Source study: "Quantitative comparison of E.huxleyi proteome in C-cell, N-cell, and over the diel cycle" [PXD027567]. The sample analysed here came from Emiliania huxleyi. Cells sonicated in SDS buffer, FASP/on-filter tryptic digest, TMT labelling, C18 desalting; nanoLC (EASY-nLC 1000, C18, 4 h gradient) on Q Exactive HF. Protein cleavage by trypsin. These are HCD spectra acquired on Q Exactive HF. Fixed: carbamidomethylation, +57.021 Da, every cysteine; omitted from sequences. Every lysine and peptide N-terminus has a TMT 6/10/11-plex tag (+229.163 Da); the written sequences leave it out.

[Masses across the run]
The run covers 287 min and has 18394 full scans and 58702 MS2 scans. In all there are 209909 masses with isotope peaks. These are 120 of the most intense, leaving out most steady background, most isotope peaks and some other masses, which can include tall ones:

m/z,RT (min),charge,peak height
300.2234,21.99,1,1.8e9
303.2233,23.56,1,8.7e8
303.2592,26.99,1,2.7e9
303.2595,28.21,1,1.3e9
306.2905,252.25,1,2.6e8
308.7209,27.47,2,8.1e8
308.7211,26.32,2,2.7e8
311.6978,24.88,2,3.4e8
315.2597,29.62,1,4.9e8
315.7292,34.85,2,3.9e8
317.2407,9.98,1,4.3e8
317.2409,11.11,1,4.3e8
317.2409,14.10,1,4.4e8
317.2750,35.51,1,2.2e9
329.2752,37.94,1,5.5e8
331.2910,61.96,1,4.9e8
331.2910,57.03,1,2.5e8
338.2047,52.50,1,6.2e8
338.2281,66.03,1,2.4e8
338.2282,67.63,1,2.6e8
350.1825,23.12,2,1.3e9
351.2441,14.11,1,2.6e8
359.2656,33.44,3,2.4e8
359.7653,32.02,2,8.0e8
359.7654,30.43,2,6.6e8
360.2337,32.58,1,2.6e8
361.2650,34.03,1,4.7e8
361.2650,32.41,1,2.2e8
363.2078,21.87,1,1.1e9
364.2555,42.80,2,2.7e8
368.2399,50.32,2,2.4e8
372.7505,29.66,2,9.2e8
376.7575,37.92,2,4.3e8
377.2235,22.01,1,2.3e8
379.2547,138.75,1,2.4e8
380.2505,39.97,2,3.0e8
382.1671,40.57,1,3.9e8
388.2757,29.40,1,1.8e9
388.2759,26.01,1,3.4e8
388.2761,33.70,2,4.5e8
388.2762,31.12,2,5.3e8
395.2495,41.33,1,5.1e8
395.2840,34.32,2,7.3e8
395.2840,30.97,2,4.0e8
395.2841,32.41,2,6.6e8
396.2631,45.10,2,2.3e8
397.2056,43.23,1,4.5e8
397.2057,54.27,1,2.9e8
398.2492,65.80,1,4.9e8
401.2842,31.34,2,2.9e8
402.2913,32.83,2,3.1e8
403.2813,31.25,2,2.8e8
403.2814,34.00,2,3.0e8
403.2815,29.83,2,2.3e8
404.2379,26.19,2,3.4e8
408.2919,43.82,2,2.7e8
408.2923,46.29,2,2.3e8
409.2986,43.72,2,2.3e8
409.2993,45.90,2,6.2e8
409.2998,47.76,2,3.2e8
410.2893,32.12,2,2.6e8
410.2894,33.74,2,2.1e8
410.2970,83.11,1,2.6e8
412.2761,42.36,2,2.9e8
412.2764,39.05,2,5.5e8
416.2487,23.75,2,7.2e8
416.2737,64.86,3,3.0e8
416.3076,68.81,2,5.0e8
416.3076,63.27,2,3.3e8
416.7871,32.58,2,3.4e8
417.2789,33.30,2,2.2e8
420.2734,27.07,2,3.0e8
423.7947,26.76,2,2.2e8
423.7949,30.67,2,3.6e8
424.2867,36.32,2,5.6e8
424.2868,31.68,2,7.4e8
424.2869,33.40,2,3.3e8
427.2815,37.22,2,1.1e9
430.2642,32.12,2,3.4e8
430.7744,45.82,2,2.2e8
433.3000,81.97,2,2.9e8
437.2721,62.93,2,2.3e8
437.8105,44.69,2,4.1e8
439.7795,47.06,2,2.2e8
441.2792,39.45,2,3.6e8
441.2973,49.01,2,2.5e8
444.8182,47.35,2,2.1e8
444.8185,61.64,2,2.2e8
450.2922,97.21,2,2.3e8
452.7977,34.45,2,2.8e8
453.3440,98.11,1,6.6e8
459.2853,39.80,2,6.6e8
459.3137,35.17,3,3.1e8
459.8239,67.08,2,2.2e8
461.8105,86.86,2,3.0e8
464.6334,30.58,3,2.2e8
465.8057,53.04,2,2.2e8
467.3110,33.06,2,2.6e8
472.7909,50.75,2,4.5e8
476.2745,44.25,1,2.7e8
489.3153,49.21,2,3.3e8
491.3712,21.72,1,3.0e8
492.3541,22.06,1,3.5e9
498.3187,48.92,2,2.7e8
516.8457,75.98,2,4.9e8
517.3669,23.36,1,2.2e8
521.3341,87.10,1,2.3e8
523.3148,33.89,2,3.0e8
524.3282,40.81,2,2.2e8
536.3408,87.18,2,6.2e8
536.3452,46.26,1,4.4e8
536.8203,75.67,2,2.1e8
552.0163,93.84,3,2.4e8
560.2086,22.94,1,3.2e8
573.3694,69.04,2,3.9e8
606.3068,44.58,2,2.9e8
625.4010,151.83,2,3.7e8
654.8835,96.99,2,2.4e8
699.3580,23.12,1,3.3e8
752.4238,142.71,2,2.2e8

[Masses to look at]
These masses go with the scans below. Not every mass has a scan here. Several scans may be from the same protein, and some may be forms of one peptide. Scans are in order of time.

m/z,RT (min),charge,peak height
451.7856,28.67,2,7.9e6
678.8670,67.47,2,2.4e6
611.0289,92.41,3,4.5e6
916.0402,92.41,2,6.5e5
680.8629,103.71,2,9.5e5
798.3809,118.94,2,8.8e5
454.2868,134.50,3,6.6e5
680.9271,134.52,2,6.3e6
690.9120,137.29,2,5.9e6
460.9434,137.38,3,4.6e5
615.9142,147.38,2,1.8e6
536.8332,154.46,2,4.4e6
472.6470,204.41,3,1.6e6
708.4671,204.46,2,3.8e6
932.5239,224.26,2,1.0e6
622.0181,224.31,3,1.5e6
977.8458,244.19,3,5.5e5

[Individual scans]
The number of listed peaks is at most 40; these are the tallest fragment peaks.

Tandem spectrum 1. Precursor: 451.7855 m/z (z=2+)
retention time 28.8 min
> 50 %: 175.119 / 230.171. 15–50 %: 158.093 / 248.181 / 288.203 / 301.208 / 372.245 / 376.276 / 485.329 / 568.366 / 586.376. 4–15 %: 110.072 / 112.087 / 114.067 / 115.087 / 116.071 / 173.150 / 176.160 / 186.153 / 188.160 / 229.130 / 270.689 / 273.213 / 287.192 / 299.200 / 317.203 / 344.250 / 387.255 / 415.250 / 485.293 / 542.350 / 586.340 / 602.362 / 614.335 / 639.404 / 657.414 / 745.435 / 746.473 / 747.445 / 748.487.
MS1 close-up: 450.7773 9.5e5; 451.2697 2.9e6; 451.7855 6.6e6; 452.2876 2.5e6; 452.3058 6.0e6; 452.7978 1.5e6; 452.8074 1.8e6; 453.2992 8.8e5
What each peak is:
m/z 230.171: tag ion
m/z 175.119: y1
m/z 158.093: y1-NH3
m/z 372.245: b2
m/z 586.376: b4
m/z 301.208: b1
m/z 568.366: b4-H2O
m/z 485.329: b3
m/z 273.213: a1
m/z 657.414: b5
m/z 229.130: y2-NH3
m/z 112.087: Imm-R-NH3
m/z 602.362: y6
m/z 639.404: b5-H2O
m/z 344.250: a2
Interpretation: AALTAAR, 85% / something unlisted, 15%
From: PCI domain-containing protein (EHUX00137_LOCUS15566, A0A7S3WAI5)

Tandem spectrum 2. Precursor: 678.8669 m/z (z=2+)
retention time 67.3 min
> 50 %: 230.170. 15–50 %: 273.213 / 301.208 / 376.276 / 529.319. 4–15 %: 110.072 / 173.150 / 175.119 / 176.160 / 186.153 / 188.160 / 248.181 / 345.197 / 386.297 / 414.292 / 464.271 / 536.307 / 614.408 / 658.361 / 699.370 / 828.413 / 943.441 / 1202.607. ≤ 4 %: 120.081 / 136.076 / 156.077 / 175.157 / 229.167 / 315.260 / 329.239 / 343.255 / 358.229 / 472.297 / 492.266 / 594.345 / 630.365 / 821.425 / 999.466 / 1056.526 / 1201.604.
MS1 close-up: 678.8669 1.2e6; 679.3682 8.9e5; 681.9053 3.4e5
What each peak is:
m/z 230.170: tag ion
m/z 301.208: b1
m/z 529.319: b3
m/z 273.213: a1
m/z 376.276: y1
m/z 658.361: b4
m/z 414.292: b2
m/z 536.307: y2
m/z 699.370: y3
m/z 828.413: y4
m/z 386.297: a2
m/z 943.441: y5
m/z 1056.526: y6
m/z 136.076: Imm-Y
m/z 821.425: b5
m/z 630.365: a4
Interpretation: AIDEYCK, 99%
From: 26S proteasome regulatory subunit RPN2 C-terminal domain-containing protein (EMIHUDRAFT_422045, R1DS27)

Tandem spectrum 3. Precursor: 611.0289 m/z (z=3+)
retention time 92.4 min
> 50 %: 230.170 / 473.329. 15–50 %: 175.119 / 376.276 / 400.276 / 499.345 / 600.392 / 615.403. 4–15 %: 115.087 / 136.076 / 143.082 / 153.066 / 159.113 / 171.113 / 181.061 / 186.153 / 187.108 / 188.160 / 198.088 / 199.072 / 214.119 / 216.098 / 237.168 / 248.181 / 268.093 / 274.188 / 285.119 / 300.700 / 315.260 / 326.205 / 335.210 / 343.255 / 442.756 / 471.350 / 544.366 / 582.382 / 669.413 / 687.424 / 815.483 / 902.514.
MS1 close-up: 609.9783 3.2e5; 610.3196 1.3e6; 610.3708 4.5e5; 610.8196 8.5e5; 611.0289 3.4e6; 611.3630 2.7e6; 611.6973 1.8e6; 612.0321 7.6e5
What each peak is:
m/z 473.329: y2
m/z 230.170: tag ion
m/z 376.276: y1
m/z 499.345: b3
m/z 600.392: b4
m/z 400.276: b2
m/z 615.403: y4
m/z 198.088: internal SQ-H2O
m/z 237.168: y2++
m/z 115.087: internal AA-CO
m/z 216.098: internal SQ
m/z 143.082: internal AA
m/z 544.366: y3
m/z 815.483: b6
m/z 471.350: a3
m/z 687.424: b5
m/z 582.382: b4-H2O
m/z 343.255: b1
m/z 902.514: b7
m/z 669.413: b5-H2O
m/z 159.113: internal SV-CO
m/z 171.113: internal VA
m/z 315.260: a1
m/z 187.108: internal SV
Interpretation: LGVTSQSQSVAAPK, 99%
From: PCI domain-containing protein (EHUX00137_LOCUS15566, A0A7S3WAI5)

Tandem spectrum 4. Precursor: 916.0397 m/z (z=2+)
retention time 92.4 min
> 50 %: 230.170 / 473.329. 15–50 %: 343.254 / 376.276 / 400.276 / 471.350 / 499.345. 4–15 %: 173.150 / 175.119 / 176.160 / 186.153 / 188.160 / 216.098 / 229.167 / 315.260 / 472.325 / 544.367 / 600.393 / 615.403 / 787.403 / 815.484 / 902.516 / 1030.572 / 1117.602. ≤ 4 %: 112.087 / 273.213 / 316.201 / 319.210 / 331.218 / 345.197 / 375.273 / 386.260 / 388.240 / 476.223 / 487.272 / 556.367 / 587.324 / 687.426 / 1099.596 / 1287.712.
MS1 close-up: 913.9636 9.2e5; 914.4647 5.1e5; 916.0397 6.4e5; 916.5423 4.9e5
The same neutral mass as scan 3, at another charge and at about the same time. The peaks in common include scan 3's b4, b5, b6, b7, y1, y2, y3 and y4.
What each peak is:
m/z 230.170: tag ion
m/z 473.329: y2
m/z 400.276: b2
m/z 376.276: y1
m/z 343.254: b1
m/z 499.345: b3
m/z 471.350: a3
m/z 315.260: a1
m/z 544.367: y3
m/z 615.403: y4
m/z 815.484: b6
m/z 600.393: b4
m/z 1030.572: b8
m/z 216.098: internal SQ
m/z 1117.602: b9
m/z 902.516: b7
m/z 687.426: b5
m/z 1099.596: b9-H2O
m/z 1287.712: b11
Interpretation: LGVTSQSQSVAAPK, 99%
From: PCI domain-containing protein (EHUX00137_LOCUS15566, A0A7S3WAI5)

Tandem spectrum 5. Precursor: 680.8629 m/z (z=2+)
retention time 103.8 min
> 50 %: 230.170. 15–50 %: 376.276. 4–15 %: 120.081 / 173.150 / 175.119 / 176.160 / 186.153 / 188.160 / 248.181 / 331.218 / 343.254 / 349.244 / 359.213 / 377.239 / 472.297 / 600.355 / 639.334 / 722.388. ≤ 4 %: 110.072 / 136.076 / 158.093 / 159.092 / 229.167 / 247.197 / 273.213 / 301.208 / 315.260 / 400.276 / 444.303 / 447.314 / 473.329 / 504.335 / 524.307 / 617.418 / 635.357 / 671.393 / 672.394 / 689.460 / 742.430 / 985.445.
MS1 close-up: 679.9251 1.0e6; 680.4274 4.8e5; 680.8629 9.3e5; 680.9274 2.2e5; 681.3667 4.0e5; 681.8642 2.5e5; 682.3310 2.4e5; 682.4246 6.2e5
What each peak is:
m/z 230.170: tag ion
m/z 376.276: y1
m/z 639.334: b3
m/z 377.239: b1
m/z 349.244: a1
m/z 722.388: y5
m/z 120.081: Imm-F
m/z 985.445: b7
m/z 524.307: b2
m/z 635.357: y4
Interpretation: FFDSGSDK, 99%
From: Uncharacterized protein (EMIHUDRAFT_222074, R1E107)
Another precursor seems to contribute: ELQAALQK (2+, m/z 679.93): b2 472.297, y2 504.335, b3 600.355, y3 617.418, b4 671.393, b5 742.430

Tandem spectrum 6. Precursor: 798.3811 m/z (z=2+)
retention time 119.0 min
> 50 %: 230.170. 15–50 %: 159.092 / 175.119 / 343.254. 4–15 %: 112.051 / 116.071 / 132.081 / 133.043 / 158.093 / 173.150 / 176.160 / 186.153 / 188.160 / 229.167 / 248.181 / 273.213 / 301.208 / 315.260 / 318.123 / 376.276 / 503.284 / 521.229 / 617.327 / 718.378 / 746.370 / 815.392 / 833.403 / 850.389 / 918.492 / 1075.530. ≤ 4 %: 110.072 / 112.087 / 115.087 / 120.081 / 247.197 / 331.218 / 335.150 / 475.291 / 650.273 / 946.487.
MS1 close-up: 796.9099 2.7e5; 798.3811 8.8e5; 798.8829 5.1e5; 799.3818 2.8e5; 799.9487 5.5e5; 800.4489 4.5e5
What each peak is:
m/z 230.170: tag ion
m/z 175.119: y1
m/z 159.092: Imm-W
m/z 343.254: b1
m/z 315.260: a1
m/z 521.229: y3
m/z 833.403: b5
m/z 158.093: y1-NH3
m/z 1075.530: b7
m/z 318.123: y2-NH3
m/z 503.284: b2
m/z 133.043: Imm-C(cam)
m/z 617.327: b3
m/z 850.389: y6
m/z 815.392: b5-H2O
m/z 746.370: b4
m/z 918.492: a6
m/z 718.378: a4
m/z 112.087: Imm-R-NH3
m/z 946.487: b6
m/z 335.150: y2
m/z 650.273: y4
m/z 475.291: a2
Interpretation: LCNESIEWCR, 99%
From: PCI domain-containing protein (EHUX00137_LOCUS15566, A0A7S3WAI5)

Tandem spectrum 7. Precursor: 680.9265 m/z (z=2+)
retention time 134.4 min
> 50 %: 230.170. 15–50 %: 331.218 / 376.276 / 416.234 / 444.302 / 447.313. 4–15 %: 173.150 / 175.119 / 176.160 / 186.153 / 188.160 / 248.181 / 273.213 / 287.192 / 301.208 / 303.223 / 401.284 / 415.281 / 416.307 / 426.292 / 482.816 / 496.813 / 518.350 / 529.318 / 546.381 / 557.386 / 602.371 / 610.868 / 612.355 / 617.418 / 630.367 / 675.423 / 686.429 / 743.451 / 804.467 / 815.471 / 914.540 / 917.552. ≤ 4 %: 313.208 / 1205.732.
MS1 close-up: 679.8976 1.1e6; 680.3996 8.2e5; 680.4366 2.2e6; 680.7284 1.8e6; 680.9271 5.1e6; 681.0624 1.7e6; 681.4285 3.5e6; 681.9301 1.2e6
What each peak is:
m/z 230.170: tag ion
m/z 376.276: y1
m/z 331.218: b1
m/z 444.302: b2
m/z 447.313: y2
m/z 815.471: b5
m/z 557.386: b3
m/z 686.429: b4
m/z 546.381: y3
m/z 303.223: a1
m/z 675.423: y4
m/z 804.467: y5
m/z 416.307: a2
m/z 917.552: y6
m/z 914.540: b6
m/z 426.292: b2-H2O
Interpretation: TLIEEVAK, 99%
From: PCI domain-containing protein (EHUX00137_LOCUS15566, A0A7S3WAI5)

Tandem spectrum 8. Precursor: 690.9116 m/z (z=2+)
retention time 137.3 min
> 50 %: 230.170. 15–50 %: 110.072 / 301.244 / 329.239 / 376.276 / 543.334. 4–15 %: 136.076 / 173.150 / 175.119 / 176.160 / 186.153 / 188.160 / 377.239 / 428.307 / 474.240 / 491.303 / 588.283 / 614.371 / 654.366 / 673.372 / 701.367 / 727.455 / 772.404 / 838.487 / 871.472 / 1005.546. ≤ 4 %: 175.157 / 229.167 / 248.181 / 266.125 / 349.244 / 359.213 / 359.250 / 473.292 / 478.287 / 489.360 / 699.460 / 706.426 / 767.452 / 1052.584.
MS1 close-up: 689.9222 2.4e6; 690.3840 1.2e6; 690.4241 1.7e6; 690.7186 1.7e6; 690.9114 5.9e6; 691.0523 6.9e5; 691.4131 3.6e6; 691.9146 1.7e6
What each peak is:
m/z 230.170: tag ion
m/z 376.276: y1
m/z 543.334: b3
m/z 329.239: b1
m/z 301.244: a1
m/z 614.371: b4
m/z 428.307: b2
m/z 654.366: y3
m/z 838.487: y5
m/z 727.455: b5
m/z 491.303: y2
m/z 1005.546: b7
m/z 136.076: Imm-Y
m/z 1052.584: y7
m/z 767.452: y4
m/z 473.292: y2-H2O
m/z 359.250: y1-NH3
m/z 699.460: a5
Interpretation: VVDALYDK, 99%
From: PCI domain-containing protein (EHUX00137_LOCUS15566, A0A7S3WAI5)

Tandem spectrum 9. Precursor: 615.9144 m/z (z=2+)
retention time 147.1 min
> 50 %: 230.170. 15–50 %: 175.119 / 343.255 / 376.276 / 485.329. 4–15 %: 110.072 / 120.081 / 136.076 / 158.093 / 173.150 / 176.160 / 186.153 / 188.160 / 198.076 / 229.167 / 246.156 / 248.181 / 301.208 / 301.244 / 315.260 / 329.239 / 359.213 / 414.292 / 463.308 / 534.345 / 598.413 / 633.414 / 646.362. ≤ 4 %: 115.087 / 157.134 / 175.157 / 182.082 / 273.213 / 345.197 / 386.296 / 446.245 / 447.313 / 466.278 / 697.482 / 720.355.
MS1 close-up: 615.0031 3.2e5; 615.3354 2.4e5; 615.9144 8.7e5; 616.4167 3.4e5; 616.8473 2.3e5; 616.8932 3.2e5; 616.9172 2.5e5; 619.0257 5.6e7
What each peak is:
m/z 230.170: tag ion
m/z 376.276: y1
m/z 485.329: b3
m/z 343.255: b1
m/z 414.292: b2
m/z 598.413: b4
m/z 315.260: a1
m/z 534.345: y3
m/z 463.308: y2
m/z 633.414: y4
m/z 697.482: b5
m/z 386.296: a2
Interpretation: LAALVASK, 99%
From: 26S proteasome regulatory subunit RPN2 C-terminal domain-containing protein (EMIHUDRAFT_422045, R1DS27)

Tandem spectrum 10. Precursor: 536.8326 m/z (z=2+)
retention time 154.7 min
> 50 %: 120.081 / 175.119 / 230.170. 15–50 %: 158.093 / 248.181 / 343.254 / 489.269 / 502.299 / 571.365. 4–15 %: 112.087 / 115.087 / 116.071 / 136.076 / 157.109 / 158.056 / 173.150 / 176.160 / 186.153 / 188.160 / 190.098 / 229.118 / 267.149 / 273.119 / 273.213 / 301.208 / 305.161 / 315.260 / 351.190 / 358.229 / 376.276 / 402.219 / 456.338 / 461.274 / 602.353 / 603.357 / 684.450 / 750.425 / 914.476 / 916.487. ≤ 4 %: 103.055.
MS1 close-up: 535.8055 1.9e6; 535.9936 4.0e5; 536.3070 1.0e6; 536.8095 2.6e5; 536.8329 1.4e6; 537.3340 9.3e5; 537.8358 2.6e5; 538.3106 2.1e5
What each peak is:
m/z 175.119: y1
m/z 230.170: tag ion
m/z 571.365: b3
m/z 343.254: b1
m/z 502.299: y4
m/z 158.093: y1-NH3
m/z 315.260: a1
m/z 684.450: b4
m/z 112.087: Imm-R-NH3
m/z 456.338: b2
m/z 273.119: y2-NH3
m/z 229.118: internal ID
m/z 157.109: y1-H2O
Interpretation: LIDLVDR, 95%
From: 26S proteasome regulatory subunit RPN2 C-terminal domain-containing protein (EMIHUDRAFT_422045, R1DS27)

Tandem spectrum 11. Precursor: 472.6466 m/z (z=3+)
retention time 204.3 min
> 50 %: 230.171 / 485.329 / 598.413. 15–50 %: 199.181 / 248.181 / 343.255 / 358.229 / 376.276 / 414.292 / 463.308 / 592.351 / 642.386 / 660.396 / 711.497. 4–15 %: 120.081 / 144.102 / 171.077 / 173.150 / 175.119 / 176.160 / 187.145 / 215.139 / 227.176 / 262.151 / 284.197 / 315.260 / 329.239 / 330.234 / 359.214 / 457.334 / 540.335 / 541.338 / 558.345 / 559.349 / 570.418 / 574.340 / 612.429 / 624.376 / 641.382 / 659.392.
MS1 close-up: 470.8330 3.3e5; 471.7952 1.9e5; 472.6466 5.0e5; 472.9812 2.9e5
What each peak is:
m/z 230.171: tag ion
m/z 598.413: b4
m/z 485.329: b3
m/z 463.308: y2
m/z 376.276: y1
m/z 414.292: b2
m/z 199.181: internal LL-CO
m/z 592.351: y3
m/z 343.255: b1
m/z 711.497: b5
m/z 574.340: y3-H2O
m/z 227.176: internal LL
m/z 570.418: a4
m/z 315.260: a1
m/z 457.334: a3
Interpretation: LAALLLESK, 99%
From: PCI domain-containing protein (EHUX00137_LOCUS15566, A0A7S3WAI5)

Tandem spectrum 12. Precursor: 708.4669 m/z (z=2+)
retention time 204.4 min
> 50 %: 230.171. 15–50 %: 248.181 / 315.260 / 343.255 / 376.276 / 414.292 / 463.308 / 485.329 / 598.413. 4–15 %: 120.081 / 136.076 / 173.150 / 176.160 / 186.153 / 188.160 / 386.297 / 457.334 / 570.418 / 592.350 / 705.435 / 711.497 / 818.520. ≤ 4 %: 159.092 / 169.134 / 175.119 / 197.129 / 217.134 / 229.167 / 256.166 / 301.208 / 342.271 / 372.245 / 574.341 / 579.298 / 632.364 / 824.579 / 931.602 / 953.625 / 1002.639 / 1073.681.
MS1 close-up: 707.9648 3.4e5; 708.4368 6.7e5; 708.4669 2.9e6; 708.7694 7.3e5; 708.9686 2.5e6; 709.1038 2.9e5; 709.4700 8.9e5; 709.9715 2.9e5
Same neutral mass as scan 11, at another charge and at about the same time. Recurring here: that scan's b1, b2, b3, b4, b5, y1, y2 and y3.
What each peak is:
m/z 230.171: tag ion
m/z 485.329: b3
m/z 343.255: b1
m/z 414.292: b2
m/z 598.413: b4
m/z 463.308: y2
m/z 315.260: a1
m/z 376.276: y1
m/z 711.497: b5
m/z 592.350: y3
m/z 705.435: y4
m/z 386.297: a2
m/z 570.418: a4
m/z 818.520: y5
m/z 457.334: a3
m/z 953.625: b7
m/z 931.602: y6
m/z 256.166: internal AAL
m/z 1002.639: y7
m/z 1073.681: y8
m/z 824.579: b6
m/z 574.341: y3-H2O
Interpretation: LAALLLESK, 99%
From: PCI domain-containing protein (EHUX00137_LOCUS15566, A0A7S3WAI5)

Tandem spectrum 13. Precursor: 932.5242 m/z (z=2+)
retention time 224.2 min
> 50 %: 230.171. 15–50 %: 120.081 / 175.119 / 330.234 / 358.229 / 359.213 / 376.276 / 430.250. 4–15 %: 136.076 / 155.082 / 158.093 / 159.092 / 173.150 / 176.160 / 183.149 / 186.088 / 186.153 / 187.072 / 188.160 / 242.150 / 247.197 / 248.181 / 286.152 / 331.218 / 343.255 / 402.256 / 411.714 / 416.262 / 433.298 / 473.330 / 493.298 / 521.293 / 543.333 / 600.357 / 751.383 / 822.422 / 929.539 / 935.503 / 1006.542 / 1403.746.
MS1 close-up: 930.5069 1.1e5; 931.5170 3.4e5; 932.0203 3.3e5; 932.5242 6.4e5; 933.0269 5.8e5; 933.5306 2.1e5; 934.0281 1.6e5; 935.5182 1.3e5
What each peak is:
m/z 230.171: tag ion
m/z 358.229: b1
m/z 175.119: y1
m/z 330.234: a1
m/z 822.422: b5
m/z 1006.542: b7
m/z 136.076: Imm-Y
m/z 751.383: b4
m/z 416.262: y3
m/z 935.503: b6
m/z 158.093: y1-NH3
m/z 493.298: a2
m/z 521.293: b2
m/z 286.152: y2-NH3
m/z 929.539: y8
Interpretation: QYTEALALLSELQR, 99%
From: PCI domain-containing protein (EHUX00137_LOCUS15566, A0A7S3WAI5)

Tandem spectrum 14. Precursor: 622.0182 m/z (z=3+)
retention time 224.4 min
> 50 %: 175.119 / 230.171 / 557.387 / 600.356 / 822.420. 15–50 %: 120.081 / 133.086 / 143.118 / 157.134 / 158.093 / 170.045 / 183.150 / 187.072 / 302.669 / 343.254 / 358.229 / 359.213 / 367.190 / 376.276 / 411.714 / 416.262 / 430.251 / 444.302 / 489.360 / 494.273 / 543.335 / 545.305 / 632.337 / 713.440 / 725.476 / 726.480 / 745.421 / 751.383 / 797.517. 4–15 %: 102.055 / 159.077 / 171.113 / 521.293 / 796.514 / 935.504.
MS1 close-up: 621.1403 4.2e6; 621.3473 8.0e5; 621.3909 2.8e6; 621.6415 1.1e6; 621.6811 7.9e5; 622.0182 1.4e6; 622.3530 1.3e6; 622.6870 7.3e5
The same neutral mass as scan 13, in a different charge state and at about the same time. Recurring here: that scan's b1, b2, b4, b5, b6, y1 and y3.
What each peak is:
m/z 230.171: tag ion
m/z 822.420: b5
m/z 175.119: y1
m/z 751.383: b4
m/z 632.337: y5
m/z 416.262: y3
m/z 358.229: b1
m/z 745.421: y6
m/z 545.305: y4
m/z 158.093: y1-NH3
m/z 935.504: b6
m/z 102.055: Imm-E
m/z 521.293: b2
Interpretation: QYTEALALLSELQR, 99%
From: PCI domain-containing protein (EHUX00137_LOCUS15566, A0A7S3WAI5)

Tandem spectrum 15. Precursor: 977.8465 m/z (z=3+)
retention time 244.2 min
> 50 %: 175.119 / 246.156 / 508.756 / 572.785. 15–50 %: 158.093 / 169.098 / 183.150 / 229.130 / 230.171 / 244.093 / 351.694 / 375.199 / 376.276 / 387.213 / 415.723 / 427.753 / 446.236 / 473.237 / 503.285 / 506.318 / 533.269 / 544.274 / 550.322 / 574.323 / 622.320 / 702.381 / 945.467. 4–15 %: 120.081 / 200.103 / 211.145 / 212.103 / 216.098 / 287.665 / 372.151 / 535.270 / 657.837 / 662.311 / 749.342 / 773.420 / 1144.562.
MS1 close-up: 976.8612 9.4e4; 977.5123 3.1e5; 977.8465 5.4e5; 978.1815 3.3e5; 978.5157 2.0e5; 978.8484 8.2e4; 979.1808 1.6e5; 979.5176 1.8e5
What each peak is:
m/z 246.156: y2
m/z 175.119: y1
m/z 702.381: b4
m/z 375.199: y3
m/z 244.093: internal AGD
m/z 574.323: b3
m/z 230.171: tag ion
m/z 503.285: b2
m/z 945.467: b7
m/z 158.093: y1-NH3
m/z 533.269: y5
m/z 446.236: y4
m/z 229.130: y2-NH3
m/z 200.103: internal AQ
m/z 773.420: b5
m/z 216.098: internal SQ
m/z 749.342: y7
m/z 1144.562: b10
m/z 372.151: internal QAGD
m/z 662.311: y6
Interpretation: CLAQAGDAAGVAAILSQLIESESAEAR isolated at M+1, 99%
From: 26S proteasome regulatory subunit RPN2 C-terminal domain-containing protein (EMIHUDRAFT_422045, R1DS27)

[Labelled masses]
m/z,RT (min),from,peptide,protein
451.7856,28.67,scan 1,AALTAAR,PCI domain-containing protein (A0A7S3WAI5)
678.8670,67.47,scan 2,AIDEYCK,26S proteasome regulatory subunit RPN2 C-terminal domain-containing protein (R1DS27)
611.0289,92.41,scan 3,LGVTSQSQSVAAPK,PCI domain-containing protein (A0A7S3WAI5)
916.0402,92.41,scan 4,LGVTSQSQSVAAPK,PCI domain-containing protein (A0A7S3WAI5)
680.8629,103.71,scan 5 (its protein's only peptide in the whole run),FFDSGSDK,Uncharacterized protein (R1E107) (rests on one peptide)
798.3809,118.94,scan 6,LCNESIEWCR,PCI domain-containing protein (A0A7S3WAI5)
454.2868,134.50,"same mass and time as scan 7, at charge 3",TLIEEVAK,PCI domain-containing protein (A0A7S3WAI5)
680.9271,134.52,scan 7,TLIEEVAK,PCI domain-containing protein (A0A7S3WAI5)
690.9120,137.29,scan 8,VVDALYDK,PCI domain-containing protein (A0A7S3WAI5)
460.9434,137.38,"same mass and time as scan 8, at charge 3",VVDALYDK,PCI domain-containing protein (A0A7S3WAI5)
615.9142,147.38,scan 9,LAALVASK,26S proteasome regulatory subunit RPN2 C-terminal domain-containing protein (R1DS27)
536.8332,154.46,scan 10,LIDLVDR,26S proteasome regulatory subunit RPN2 C-terminal domain-containing protein (R1DS27)
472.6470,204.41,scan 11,LAALLLESK,PCI domain-containing protein (A0A7S3WAI5)
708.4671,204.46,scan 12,LAALLLESK,PCI domain-containing protein (A0A7S3WAI5)
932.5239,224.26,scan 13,QYTEALALLSELQR,PCI domain-containing protein (A0A7S3WAI5)
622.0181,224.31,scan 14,QYTEALALLSELQR,PCI domain-containing protein (A0A7S3WAI5)
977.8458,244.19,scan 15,CLAQAGDAAGVAAILSQLIESESAEAR isolated at M+1,26S proteasome regulatory subunit RPN2 C-terminal domain-containing protein (R1DS27)

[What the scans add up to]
- Scans 1, 3, 4, 6, 7, 8, 11, 12, 13 and 14: 7 peptides of PCI domain-containing protein (EHUX00137_LOCUS15566, A0A7S3WAI5). These scans cover residues 80-87, 98-107, 122-144, 177-183, 398-405 and 409-422 of its 423 residues.
- Scans 2, 9, 10 and 15: 4 peptides of 26S proteasome regulatory subunit RPN2 C-terminal domain-containing protein (EMIHUDRAFT_422045, R1DS27). These scans cover residues 69-76, 114-120, 150-156 and 249-275 of its 1021 residues.